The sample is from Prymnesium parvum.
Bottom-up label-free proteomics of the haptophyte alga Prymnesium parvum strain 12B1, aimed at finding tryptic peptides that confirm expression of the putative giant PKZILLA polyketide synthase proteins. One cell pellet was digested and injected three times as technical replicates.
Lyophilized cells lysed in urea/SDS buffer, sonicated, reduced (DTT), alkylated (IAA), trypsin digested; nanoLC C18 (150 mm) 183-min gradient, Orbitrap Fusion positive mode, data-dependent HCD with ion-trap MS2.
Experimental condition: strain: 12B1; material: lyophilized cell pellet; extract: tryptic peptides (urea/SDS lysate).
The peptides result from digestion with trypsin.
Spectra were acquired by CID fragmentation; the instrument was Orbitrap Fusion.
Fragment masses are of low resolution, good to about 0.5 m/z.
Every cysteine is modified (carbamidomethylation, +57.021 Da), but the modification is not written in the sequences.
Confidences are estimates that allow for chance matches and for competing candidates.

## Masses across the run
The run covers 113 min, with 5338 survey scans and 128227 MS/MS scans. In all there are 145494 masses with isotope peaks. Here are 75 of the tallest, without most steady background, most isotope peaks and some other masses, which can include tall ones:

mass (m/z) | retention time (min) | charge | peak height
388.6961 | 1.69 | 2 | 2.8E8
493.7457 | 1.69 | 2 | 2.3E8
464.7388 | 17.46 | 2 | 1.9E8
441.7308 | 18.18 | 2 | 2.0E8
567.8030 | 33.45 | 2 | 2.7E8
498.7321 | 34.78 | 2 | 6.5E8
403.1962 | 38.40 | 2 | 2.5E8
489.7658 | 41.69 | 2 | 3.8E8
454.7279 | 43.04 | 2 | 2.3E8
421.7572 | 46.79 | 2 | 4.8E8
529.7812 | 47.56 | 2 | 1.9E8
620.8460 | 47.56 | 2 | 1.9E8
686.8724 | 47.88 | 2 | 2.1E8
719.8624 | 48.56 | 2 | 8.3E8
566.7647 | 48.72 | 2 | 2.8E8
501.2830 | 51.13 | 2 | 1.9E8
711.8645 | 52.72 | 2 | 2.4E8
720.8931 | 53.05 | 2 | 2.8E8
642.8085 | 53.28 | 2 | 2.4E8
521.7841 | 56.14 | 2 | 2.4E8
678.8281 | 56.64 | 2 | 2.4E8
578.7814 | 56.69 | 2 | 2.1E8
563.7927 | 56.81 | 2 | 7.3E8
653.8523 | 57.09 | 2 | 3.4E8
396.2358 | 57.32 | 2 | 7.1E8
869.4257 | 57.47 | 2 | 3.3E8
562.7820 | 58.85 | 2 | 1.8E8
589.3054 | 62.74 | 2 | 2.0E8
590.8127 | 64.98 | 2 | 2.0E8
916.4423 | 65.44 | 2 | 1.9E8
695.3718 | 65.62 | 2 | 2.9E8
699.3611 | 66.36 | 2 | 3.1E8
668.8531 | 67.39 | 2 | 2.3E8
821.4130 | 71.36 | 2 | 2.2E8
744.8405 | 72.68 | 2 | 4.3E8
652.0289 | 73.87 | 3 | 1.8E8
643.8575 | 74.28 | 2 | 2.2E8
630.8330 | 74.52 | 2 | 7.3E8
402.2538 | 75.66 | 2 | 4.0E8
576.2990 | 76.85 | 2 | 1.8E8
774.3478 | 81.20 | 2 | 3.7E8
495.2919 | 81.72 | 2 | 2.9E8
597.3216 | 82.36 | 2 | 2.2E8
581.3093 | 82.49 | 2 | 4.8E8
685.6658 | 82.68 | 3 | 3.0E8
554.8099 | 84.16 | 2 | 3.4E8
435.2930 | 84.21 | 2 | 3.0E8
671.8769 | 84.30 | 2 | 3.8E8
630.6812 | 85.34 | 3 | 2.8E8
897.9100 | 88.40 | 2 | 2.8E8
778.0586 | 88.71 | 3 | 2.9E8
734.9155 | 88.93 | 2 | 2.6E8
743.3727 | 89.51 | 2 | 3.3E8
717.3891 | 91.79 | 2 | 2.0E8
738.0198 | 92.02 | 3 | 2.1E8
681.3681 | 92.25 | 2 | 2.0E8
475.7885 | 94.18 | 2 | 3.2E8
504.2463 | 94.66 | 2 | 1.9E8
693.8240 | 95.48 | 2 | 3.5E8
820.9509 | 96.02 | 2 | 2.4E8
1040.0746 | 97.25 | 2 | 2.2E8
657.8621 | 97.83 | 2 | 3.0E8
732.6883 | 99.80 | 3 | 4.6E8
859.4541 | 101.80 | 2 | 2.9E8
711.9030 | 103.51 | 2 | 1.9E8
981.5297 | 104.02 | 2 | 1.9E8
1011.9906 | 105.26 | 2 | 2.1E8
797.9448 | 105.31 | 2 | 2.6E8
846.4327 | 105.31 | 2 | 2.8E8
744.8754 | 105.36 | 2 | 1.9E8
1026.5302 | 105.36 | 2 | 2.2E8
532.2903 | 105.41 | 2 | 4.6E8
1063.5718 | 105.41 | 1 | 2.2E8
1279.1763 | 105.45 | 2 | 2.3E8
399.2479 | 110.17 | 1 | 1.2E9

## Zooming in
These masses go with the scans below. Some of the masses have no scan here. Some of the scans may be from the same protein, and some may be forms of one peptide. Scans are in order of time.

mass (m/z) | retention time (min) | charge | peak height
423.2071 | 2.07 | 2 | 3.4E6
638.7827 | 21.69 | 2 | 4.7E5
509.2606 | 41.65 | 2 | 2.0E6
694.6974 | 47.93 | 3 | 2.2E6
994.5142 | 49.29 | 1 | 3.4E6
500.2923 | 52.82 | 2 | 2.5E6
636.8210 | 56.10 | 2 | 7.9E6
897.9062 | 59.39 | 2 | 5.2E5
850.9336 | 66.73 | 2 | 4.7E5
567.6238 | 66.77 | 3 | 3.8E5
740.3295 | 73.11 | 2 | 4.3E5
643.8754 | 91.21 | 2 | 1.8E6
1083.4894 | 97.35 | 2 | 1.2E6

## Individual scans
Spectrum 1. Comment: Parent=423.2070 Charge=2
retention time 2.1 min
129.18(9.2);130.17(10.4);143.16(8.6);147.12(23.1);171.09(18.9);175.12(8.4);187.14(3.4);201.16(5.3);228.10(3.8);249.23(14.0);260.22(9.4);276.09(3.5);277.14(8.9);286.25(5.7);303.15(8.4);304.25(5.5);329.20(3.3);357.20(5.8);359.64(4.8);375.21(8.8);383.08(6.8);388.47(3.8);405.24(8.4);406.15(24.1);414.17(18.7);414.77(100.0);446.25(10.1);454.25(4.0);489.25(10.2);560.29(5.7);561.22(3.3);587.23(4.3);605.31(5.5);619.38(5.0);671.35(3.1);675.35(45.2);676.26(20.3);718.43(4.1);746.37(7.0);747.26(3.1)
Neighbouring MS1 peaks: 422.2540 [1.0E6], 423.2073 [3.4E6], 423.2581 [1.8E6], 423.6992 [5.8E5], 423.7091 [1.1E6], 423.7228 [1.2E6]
Fragment ions:
mz,ion
175.12,y1
375.21,y3
489.25,y4
560.29,y5
675.35,y6
746.37,y7
171.09,b2
671.35,b7
454.25,b5-NH3
143.16,a2
414.17,precursor-H2O++
676.26,y6 isotope
747.26,y7 isotope
Proposed peptide: VADANAER 99%
Source protein: Galactose oxidase-like Early set domain-containing protein (AB1Y20_017214, A0AB34IB56)

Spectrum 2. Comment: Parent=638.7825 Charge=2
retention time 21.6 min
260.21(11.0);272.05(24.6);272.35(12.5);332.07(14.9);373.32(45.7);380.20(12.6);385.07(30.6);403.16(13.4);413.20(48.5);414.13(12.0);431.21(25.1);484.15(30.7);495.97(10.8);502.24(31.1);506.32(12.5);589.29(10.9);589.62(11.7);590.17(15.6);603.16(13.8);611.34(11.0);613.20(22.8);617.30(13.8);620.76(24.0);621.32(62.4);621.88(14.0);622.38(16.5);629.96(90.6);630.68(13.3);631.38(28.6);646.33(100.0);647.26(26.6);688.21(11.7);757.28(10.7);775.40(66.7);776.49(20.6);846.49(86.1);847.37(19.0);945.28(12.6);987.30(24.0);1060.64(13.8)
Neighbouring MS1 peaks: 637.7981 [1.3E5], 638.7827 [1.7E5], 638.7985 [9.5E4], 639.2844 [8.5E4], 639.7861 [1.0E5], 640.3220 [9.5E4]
Fragment ions:
mz,ion
272.05,y2
373.32,y3
589.29,y5
646.33,y6
775.40,y7
846.49,y8
945.28,y9
1060.64,y10
332.07,b3
431.21,b4
631.38,b6
688.21,b7
413.20,b4-H2O
484.15,b5-H2O
613.20,b6-H2O
987.30,b10-H2O
403.16,a4
502.24,y4 or b5
757.28,b8-H2O or y7-H2O
629.96,precursor-H2O++
414.13,b4-H2O isotope
647.26,y6 isotope
776.49,y7 isotope
847.37,y8 isotope
Proposed peptide: ESDVAEGSETPR 99%
Source protein: Myb-like domain-containing protein (AB1Y20_014870, A0AB34JZ47)

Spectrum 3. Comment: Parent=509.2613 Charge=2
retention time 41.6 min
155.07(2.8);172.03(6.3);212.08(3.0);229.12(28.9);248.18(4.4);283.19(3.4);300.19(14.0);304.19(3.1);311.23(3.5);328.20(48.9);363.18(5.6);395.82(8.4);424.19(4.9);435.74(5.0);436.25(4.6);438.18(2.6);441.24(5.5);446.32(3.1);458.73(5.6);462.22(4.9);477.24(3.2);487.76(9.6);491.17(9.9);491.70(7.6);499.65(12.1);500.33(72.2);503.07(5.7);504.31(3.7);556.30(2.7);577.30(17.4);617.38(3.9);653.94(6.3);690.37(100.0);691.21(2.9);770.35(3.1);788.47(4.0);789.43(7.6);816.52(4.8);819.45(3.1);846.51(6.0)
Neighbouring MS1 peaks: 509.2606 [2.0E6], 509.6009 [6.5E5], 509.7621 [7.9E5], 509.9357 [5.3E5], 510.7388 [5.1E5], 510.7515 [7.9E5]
Fragment ions:
mz,ion
248.18,y2
363.18,y3
462.22,y4
577.30,y5
690.37,y6
789.43,y7
846.51,y8
172.03,b2
229.12,b3
328.20,b4
441.24,b5
556.30,b6
770.35,b8
155.07,b2-NH3
212.08,b3-NH3
311.23,b4-NH3
424.19,b5-NH3
300.19,a4
500.33,precursor-H2O++
691.21,y6 isotope
Proposed peptide: NGGVLDVDTK 99%
Source protein: formate C-acetyltransferase (AB1Y20_021659, A0AB34JJA9)

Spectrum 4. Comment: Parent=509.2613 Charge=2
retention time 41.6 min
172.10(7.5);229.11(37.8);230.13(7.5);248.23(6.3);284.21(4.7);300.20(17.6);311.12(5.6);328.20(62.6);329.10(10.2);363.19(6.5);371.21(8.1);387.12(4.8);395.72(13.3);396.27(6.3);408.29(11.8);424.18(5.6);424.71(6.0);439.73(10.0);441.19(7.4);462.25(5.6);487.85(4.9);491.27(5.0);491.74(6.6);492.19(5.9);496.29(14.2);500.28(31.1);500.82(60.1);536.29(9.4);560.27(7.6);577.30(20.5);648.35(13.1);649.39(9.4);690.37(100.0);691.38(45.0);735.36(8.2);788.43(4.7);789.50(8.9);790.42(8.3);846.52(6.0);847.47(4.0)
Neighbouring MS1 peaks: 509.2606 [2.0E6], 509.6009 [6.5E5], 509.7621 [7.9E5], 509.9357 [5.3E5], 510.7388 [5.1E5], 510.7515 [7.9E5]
Same precursor as scan 3 and at about the same time. The peaks in common include that scan's b5, y2, y3, y4, y5, y6, y7 and y8.
Fragment ions:
mz,ion
248.23,y2
363.19,y3
462.25,y4
577.30,y5
690.37,y6
789.50,y7
395.72,y7++
846.52,y8
172.10,b2
229.11,b3
328.20,b4
441.19,b5
560.27,y5-NH3
311.12,b4-NH3
424.18,b5-NH3
300.20,a4
500.28,precursor-H2O++
691.38,y6 isotope
847.47,y8 isotope
Proposed peptide: NGGVLDVDTK 99%
Source protein: formate C-acetyltransferase (AB1Y20_021659, A0AB34JJA9)

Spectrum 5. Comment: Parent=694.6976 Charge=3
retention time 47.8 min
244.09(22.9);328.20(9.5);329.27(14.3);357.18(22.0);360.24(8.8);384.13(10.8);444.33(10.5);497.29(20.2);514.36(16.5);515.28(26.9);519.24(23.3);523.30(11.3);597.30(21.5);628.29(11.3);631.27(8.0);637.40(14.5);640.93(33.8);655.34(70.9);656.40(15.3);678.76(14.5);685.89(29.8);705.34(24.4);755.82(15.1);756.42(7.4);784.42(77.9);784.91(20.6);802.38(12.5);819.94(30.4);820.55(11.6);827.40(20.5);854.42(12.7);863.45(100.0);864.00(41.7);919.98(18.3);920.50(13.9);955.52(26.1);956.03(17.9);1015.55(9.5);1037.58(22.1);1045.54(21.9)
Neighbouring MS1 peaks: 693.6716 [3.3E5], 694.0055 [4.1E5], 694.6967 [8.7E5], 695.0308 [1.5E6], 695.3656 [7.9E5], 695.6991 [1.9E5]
Fragment ions: none
Proposed peptide: unknown

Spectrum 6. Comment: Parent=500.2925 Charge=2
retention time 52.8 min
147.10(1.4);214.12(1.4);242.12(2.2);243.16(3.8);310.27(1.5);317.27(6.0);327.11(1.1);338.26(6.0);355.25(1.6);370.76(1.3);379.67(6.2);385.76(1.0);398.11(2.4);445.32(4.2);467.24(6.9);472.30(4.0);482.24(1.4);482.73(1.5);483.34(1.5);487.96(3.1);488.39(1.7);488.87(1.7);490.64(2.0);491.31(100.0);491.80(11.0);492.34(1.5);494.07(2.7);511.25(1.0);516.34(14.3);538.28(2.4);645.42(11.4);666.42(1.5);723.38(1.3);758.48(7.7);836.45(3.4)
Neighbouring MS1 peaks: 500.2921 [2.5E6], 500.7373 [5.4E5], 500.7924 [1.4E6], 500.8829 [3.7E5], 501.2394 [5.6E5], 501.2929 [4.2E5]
Fragment ions:
mz,ion
147.10,y1
317.27,y3
445.32,y4
516.34,y5
645.42,y6
758.48,y7
379.67,y7++
243.16,y2-NH3
338.26,b3-NH3
467.24,b4-NH3
538.28,b5-NH3
836.45,b8-NH3
491.31,precursor-H2O++
Proposed peptide: QLLEAQGLK 99%
Source protein: formate C-acetyltransferase (AB1Y20_021659, A0AB34JJA9)

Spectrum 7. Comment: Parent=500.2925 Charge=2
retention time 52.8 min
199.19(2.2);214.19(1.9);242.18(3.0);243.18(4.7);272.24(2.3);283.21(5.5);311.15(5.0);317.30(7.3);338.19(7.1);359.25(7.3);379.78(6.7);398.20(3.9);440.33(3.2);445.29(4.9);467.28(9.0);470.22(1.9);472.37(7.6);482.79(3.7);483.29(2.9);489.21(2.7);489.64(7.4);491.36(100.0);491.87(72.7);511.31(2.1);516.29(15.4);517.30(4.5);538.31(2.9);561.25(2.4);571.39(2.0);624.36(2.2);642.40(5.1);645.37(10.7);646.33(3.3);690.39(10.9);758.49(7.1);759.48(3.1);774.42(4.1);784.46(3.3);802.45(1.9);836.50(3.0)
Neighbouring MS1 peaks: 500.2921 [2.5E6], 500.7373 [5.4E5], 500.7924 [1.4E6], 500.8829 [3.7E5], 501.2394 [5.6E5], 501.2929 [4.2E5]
The same precursor as scan 6 and at about the same time. The peaks in common include that scan's y3, y4, y5, y6, y7 and y7++.
Fragment ions:
mz,ion
317.30,y3
445.29,y4
516.29,y5
645.37,y6
758.49,y7
379.78,y7++
243.18,y2-NH3
338.19,b3-NH3
467.28,b4-NH3
538.31,b5-NH3
836.50,b8-NH3
214.19,a2
491.36,precursor-H2O++
517.30,y5 isotope
646.33,y6 isotope
759.48,y7 isotope
Proposed peptide: QLLEAQGLK 99%
Source protein: formate C-acetyltransferase (AB1Y20_021659, A0AB34JJA9)

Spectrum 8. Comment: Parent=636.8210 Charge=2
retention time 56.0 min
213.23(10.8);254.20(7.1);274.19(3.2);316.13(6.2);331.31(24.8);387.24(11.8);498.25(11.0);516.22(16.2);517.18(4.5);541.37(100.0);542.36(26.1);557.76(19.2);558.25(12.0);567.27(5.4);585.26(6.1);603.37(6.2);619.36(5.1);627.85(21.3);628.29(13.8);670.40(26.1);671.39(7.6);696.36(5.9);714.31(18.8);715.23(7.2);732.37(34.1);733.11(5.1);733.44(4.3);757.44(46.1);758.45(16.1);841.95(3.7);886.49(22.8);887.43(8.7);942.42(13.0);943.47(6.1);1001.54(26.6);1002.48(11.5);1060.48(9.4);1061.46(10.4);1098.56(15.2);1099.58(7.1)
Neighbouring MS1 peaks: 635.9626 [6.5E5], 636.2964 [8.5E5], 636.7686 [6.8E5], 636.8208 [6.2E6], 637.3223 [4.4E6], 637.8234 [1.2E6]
Fragment ions:
mz,ion
274.19,y2
331.31,y3
541.37,y5
670.40,y6
757.44,y7
886.49,y8
1001.54,y9
557.76,y10++
387.24,b4
516.22,b5
603.37,b6
732.37,b7
942.42,b9
1098.56,b11
254.20,b3-H2O
498.25,b5-H2O
585.26,b6-H2O
714.31,b7-H2O
627.85,precursor-H2O++
517.18,b5 isotope
542.36,y5 isotope
671.39,y6 isotope
715.23,b7-H2O isotope
758.45,y7 isotope
887.43,y8 isotope
943.47,b9 isotope
1002.48,y9 isotope
1099.58,b11 isotope
Proposed peptide: ASLDESEPIGVR 99%
Source protein: Galactose oxidase-like Early set domain-containing protein (AB1Y20_017214, A0AB34IB56)

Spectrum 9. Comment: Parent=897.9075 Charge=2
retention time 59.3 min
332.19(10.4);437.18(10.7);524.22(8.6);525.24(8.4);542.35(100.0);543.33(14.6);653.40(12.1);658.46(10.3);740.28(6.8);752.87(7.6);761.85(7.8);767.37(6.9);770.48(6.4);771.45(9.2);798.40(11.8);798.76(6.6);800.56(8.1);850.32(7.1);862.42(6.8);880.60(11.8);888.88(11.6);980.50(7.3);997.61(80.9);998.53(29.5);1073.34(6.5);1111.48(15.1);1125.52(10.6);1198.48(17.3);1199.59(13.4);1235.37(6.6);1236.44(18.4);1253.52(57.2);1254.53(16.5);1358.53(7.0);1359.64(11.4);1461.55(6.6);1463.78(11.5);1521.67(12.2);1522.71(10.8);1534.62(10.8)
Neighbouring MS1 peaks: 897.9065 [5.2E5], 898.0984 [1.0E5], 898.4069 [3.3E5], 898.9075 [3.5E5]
Fragment ions:
mz,ion
332.19,y3
542.35,y5
771.45,y7
997.61,y9
1111.48,y10
1198.48,y11
1358.53,y12
1521.67,y13
761.85,y13++
437.18,b3
798.40,b6
1125.52,b9
1253.52,b10
1463.78,b12
1534.62,b13
524.22,y5-H2O
653.40,y6-NH3
980.50,y9-NH3
1235.37,b10-H2O
1236.44,b10-NH3
770.48,a6
888.88,precursor-H2O++
543.33,y5 isotope
998.53,y9 isotope
1199.59,y11 isotope
1254.53,b10 isotope
1522.71,y13 isotope
Proposed peptide: CLYCSNPETQPLANK 99%
Source protein: formate C-acetyltransferase (AB1Y20_021659, A0AB34JJA9)

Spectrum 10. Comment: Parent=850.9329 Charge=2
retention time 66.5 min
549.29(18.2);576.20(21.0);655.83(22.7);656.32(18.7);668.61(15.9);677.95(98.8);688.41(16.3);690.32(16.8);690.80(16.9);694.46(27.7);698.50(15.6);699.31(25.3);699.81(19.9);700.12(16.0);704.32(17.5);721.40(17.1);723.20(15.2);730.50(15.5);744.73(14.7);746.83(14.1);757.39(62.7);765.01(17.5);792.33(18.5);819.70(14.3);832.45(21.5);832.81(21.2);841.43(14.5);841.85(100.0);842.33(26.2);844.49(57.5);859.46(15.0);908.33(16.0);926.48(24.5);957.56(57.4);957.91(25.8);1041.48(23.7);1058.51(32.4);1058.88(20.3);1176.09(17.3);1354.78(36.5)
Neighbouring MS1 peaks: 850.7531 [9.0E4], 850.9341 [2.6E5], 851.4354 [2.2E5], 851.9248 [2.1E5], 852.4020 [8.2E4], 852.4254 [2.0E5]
Fragment ions:
mz,ion
757.39,y7
844.49,y8
957.56,y9
1058.51,y10
1354.78,y13
677.95,y13++
721.40,y14++
765.01,y15++
1041.48,b11
926.48,b10-H2O
841.85,precursor-H2O++
Proposed peptide: ATSSPQATLSPAELEAK 99%
Source protein: Large ribosomal subunit protein mL54 (AB1Y20_012809, A0AB34IKE8)

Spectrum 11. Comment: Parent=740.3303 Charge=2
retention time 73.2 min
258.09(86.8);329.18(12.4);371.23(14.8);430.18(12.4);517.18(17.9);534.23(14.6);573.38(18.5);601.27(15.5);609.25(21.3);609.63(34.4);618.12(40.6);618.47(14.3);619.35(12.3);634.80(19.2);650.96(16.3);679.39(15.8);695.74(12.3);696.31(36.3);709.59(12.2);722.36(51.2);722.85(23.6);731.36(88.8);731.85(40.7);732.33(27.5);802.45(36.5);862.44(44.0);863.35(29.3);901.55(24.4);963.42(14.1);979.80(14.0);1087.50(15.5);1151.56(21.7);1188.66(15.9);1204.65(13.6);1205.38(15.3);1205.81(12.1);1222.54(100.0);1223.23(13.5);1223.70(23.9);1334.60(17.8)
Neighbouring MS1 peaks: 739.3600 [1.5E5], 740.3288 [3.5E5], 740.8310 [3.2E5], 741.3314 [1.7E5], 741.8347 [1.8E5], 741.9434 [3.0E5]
Fragment ions:
mz,ion
258.09,y3
329.18,y4
430.18,y5
517.18,y6
618.12,y7
534.23,b5
862.44,b8
963.42,b9
1151.56,b11
1222.54,b12
1205.38,b12-NH3
731.36,precursor-H2O++
863.35,b8 isotope
Proposed peptide: FDDGVDNVTSTAPAA 90%
Source protein: Galactose oxidase-like Early set domain-containing protein (AB1Y20_017214, A0AB34IB56)

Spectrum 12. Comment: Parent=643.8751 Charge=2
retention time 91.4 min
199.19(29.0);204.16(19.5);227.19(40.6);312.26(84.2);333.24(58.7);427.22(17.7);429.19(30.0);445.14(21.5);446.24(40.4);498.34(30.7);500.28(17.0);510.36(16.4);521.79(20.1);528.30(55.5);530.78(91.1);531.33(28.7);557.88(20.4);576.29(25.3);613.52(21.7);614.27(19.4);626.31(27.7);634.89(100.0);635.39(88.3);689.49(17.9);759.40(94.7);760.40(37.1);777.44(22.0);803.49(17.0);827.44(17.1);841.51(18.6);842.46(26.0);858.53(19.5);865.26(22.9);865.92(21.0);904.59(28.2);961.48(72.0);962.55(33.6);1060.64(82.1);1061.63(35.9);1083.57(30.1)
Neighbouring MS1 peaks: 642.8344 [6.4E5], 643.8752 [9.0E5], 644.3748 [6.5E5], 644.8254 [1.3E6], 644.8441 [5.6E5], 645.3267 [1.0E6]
Fragment ions:
mz,ion
204.16,y2
445.14,y4
576.29,y5
689.49,y6
803.49,y7
904.59,y8
961.48,y9
1060.64,y10
530.78,y10++
227.19,b2
842.46,b8
1083.57,b10
427.22,y4-H2O
521.79,y10-H2O++
199.19,a2
634.89,precursor-H2O++
962.55,y9 isotope
1061.63,y10 isotope
Proposed peptide: ILVGTNLMQLGK 99%
Source protein: Vacuolar protein sorting-associated protein 35 (AB1Y20_017006, A0AB34IC53)

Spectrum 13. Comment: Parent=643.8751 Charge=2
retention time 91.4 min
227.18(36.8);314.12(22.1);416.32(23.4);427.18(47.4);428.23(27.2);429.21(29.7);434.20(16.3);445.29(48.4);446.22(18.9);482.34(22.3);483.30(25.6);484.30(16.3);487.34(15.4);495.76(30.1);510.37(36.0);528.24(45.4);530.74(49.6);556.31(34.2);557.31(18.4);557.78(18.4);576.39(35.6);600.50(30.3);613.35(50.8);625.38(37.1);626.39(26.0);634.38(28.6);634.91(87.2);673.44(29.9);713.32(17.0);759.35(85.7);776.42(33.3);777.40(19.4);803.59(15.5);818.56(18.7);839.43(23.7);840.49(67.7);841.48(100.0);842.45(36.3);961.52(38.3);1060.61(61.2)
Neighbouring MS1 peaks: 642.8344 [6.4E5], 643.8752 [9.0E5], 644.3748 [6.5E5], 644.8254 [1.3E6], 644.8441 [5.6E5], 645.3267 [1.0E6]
Same precursor as scan 12 and at about the same time. The peaks in common include that scan's b2, y4, y5, y7, y9, y10 and y10++.
Fragment ions:
mz,ion
445.29,y4
576.39,y5
803.59,y7
961.52,y9
1060.61,y10
530.74,y10++
227.18,b2
484.30,b5
427.18,y4-H2O
634.91,precursor-H2O++
446.22,y4 isotope
Proposed peptide: ILVGTNLMQLGK 90%
Source protein: Vacuolar protein sorting-associated protein 35 (AB1Y20_017006, A0AB34IC53)

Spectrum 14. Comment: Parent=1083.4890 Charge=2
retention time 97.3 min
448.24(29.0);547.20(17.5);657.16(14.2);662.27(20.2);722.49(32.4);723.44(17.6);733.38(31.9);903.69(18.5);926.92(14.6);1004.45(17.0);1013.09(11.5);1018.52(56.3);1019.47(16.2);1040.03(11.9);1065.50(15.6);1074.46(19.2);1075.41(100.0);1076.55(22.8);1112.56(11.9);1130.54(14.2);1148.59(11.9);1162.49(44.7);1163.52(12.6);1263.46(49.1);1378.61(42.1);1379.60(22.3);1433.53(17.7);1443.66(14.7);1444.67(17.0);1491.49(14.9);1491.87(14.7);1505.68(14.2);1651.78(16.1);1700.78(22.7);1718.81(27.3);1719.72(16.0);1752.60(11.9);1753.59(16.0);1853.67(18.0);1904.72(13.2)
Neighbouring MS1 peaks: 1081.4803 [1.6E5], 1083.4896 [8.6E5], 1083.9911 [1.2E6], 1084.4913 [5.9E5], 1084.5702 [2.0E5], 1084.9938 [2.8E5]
Fragment ions:
mz,ion
448.24,y3
547.20,y4
662.27,y5
733.38,y6
1018.52,y9
1075.41,y10
1162.49,y11
1263.46,y12
1378.61,y13
1491.49,y14
1651.78,y15
1752.60,y16
1853.67,y17
1004.45,b10
1148.59,b12
1433.53,b15
1718.81,b18
1904.72,b19
657.16,b7-H2O
1130.54,b12-H2O
1700.78,b18-H2O
1074.46,precursor-H2O++
1019.47,y9 isotope
1076.55,y10 isotope
1163.52,y11 isotope
1379.60,y13 isotope
1719.72,b18 isotope
1753.59,y16 isotope
Proposed peptide: AAGLTTCLDTSGPGMADVWDK 99%
Source protein: formate C-acetyltransferase (AB1Y20_021659, A0AB34JJA9)

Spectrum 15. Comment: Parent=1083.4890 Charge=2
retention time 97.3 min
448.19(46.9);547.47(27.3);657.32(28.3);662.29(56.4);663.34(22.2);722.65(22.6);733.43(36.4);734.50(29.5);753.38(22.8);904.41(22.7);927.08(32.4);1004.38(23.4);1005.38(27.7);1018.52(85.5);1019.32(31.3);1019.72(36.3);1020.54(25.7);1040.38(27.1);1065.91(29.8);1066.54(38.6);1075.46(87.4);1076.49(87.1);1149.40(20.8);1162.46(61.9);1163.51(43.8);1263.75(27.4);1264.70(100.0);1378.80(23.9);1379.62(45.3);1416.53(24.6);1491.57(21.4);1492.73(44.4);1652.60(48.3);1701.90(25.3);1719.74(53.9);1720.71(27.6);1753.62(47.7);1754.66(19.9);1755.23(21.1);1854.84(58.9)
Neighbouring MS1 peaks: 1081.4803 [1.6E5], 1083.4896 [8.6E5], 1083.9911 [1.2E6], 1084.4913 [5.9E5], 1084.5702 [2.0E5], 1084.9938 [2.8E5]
Same precursor as scan 14 and at about the same time. The peaks in common include that scan's b10, y3, y5, y6, y9, y10, y11 and y14.
Fragment ions:
mz,ion
448.19,y3
662.29,y5
733.43,y6
1018.52,y9
1075.46,y10
1162.46,y11
1491.57,y14
1004.38,b10
904.41,y8-NH3
657.32,b7-H2O
663.34,y5 isotope
1019.32,y9 isotope
1163.51,y11 isotope
Proposed peptide: AAGLTTCLDTSGPGMADVWDK 99%
Source protein: formate C-acetyltransferase (AB1Y20_021659, A0AB34JJA9)

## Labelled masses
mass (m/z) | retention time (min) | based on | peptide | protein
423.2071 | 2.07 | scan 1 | VADANAER | Galactose oxidase-like Early set domain-containing protein (A0AB34IB56)
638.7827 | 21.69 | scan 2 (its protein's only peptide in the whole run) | ESDVAEGSETPR | Myb-like domain-containing protein (A0AB34JZ47) (rests on one peptide)
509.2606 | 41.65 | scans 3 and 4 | NGGVLDVDTK | formate C-acetyltransferase (A0AB34JJA9)
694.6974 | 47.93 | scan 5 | unknown | -
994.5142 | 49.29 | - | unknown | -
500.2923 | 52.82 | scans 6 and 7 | QLLEAQGLK | formate C-acetyltransferase (A0AB34JJA9)
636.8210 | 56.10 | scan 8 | ASLDESEPIGVR | Galactose oxidase-like Early set domain-containing protein (A0AB34IB56)
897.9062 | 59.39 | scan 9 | CLYCSNPETQPLANK | formate C-acetyltransferase (A0AB34JJA9)
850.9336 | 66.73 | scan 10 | ATSSPQATLSPAELEAK | Large ribosomal subunit protein mL54 (A0AB34IKE8)
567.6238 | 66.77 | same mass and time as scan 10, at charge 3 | ATSSPQATLSPAELEAK | Large ribosomal subunit protein mL54 (A0AB34IKE8)
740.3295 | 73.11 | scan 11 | FDDGVDNVTSTAPAA | Galactose oxidase-like Early set domain-containing protein (A0AB34IB56)
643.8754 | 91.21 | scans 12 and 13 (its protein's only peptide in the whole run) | ILVGTNLMQLGK | Vacuolar protein sorting-associated protein 35 (A0AB34IC53) (rests on one peptide)
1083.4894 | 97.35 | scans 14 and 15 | AAGLTTCLDTSGPGMADVWDK | formate C-acetyltransferase (A0AB34JJA9)

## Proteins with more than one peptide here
- Scans 1, 8 and 11: 3 peptides of Galactose oxidase-like Early set domain-containing protein (AB1Y20_017214, A0AB34IB56). These scans cover residues 577-584, 608-619 and 801-815 of its 815 residues.
- Scans 3, 4, 6, 7, 9, 14 and 15: 4 peptides of formate C-acetyltransferase (AB1Y20_021659, A0AB34JJA9). These scans cover residues 57-66, 824-838, 896-916 and 1040-1048 of its 1079 residues.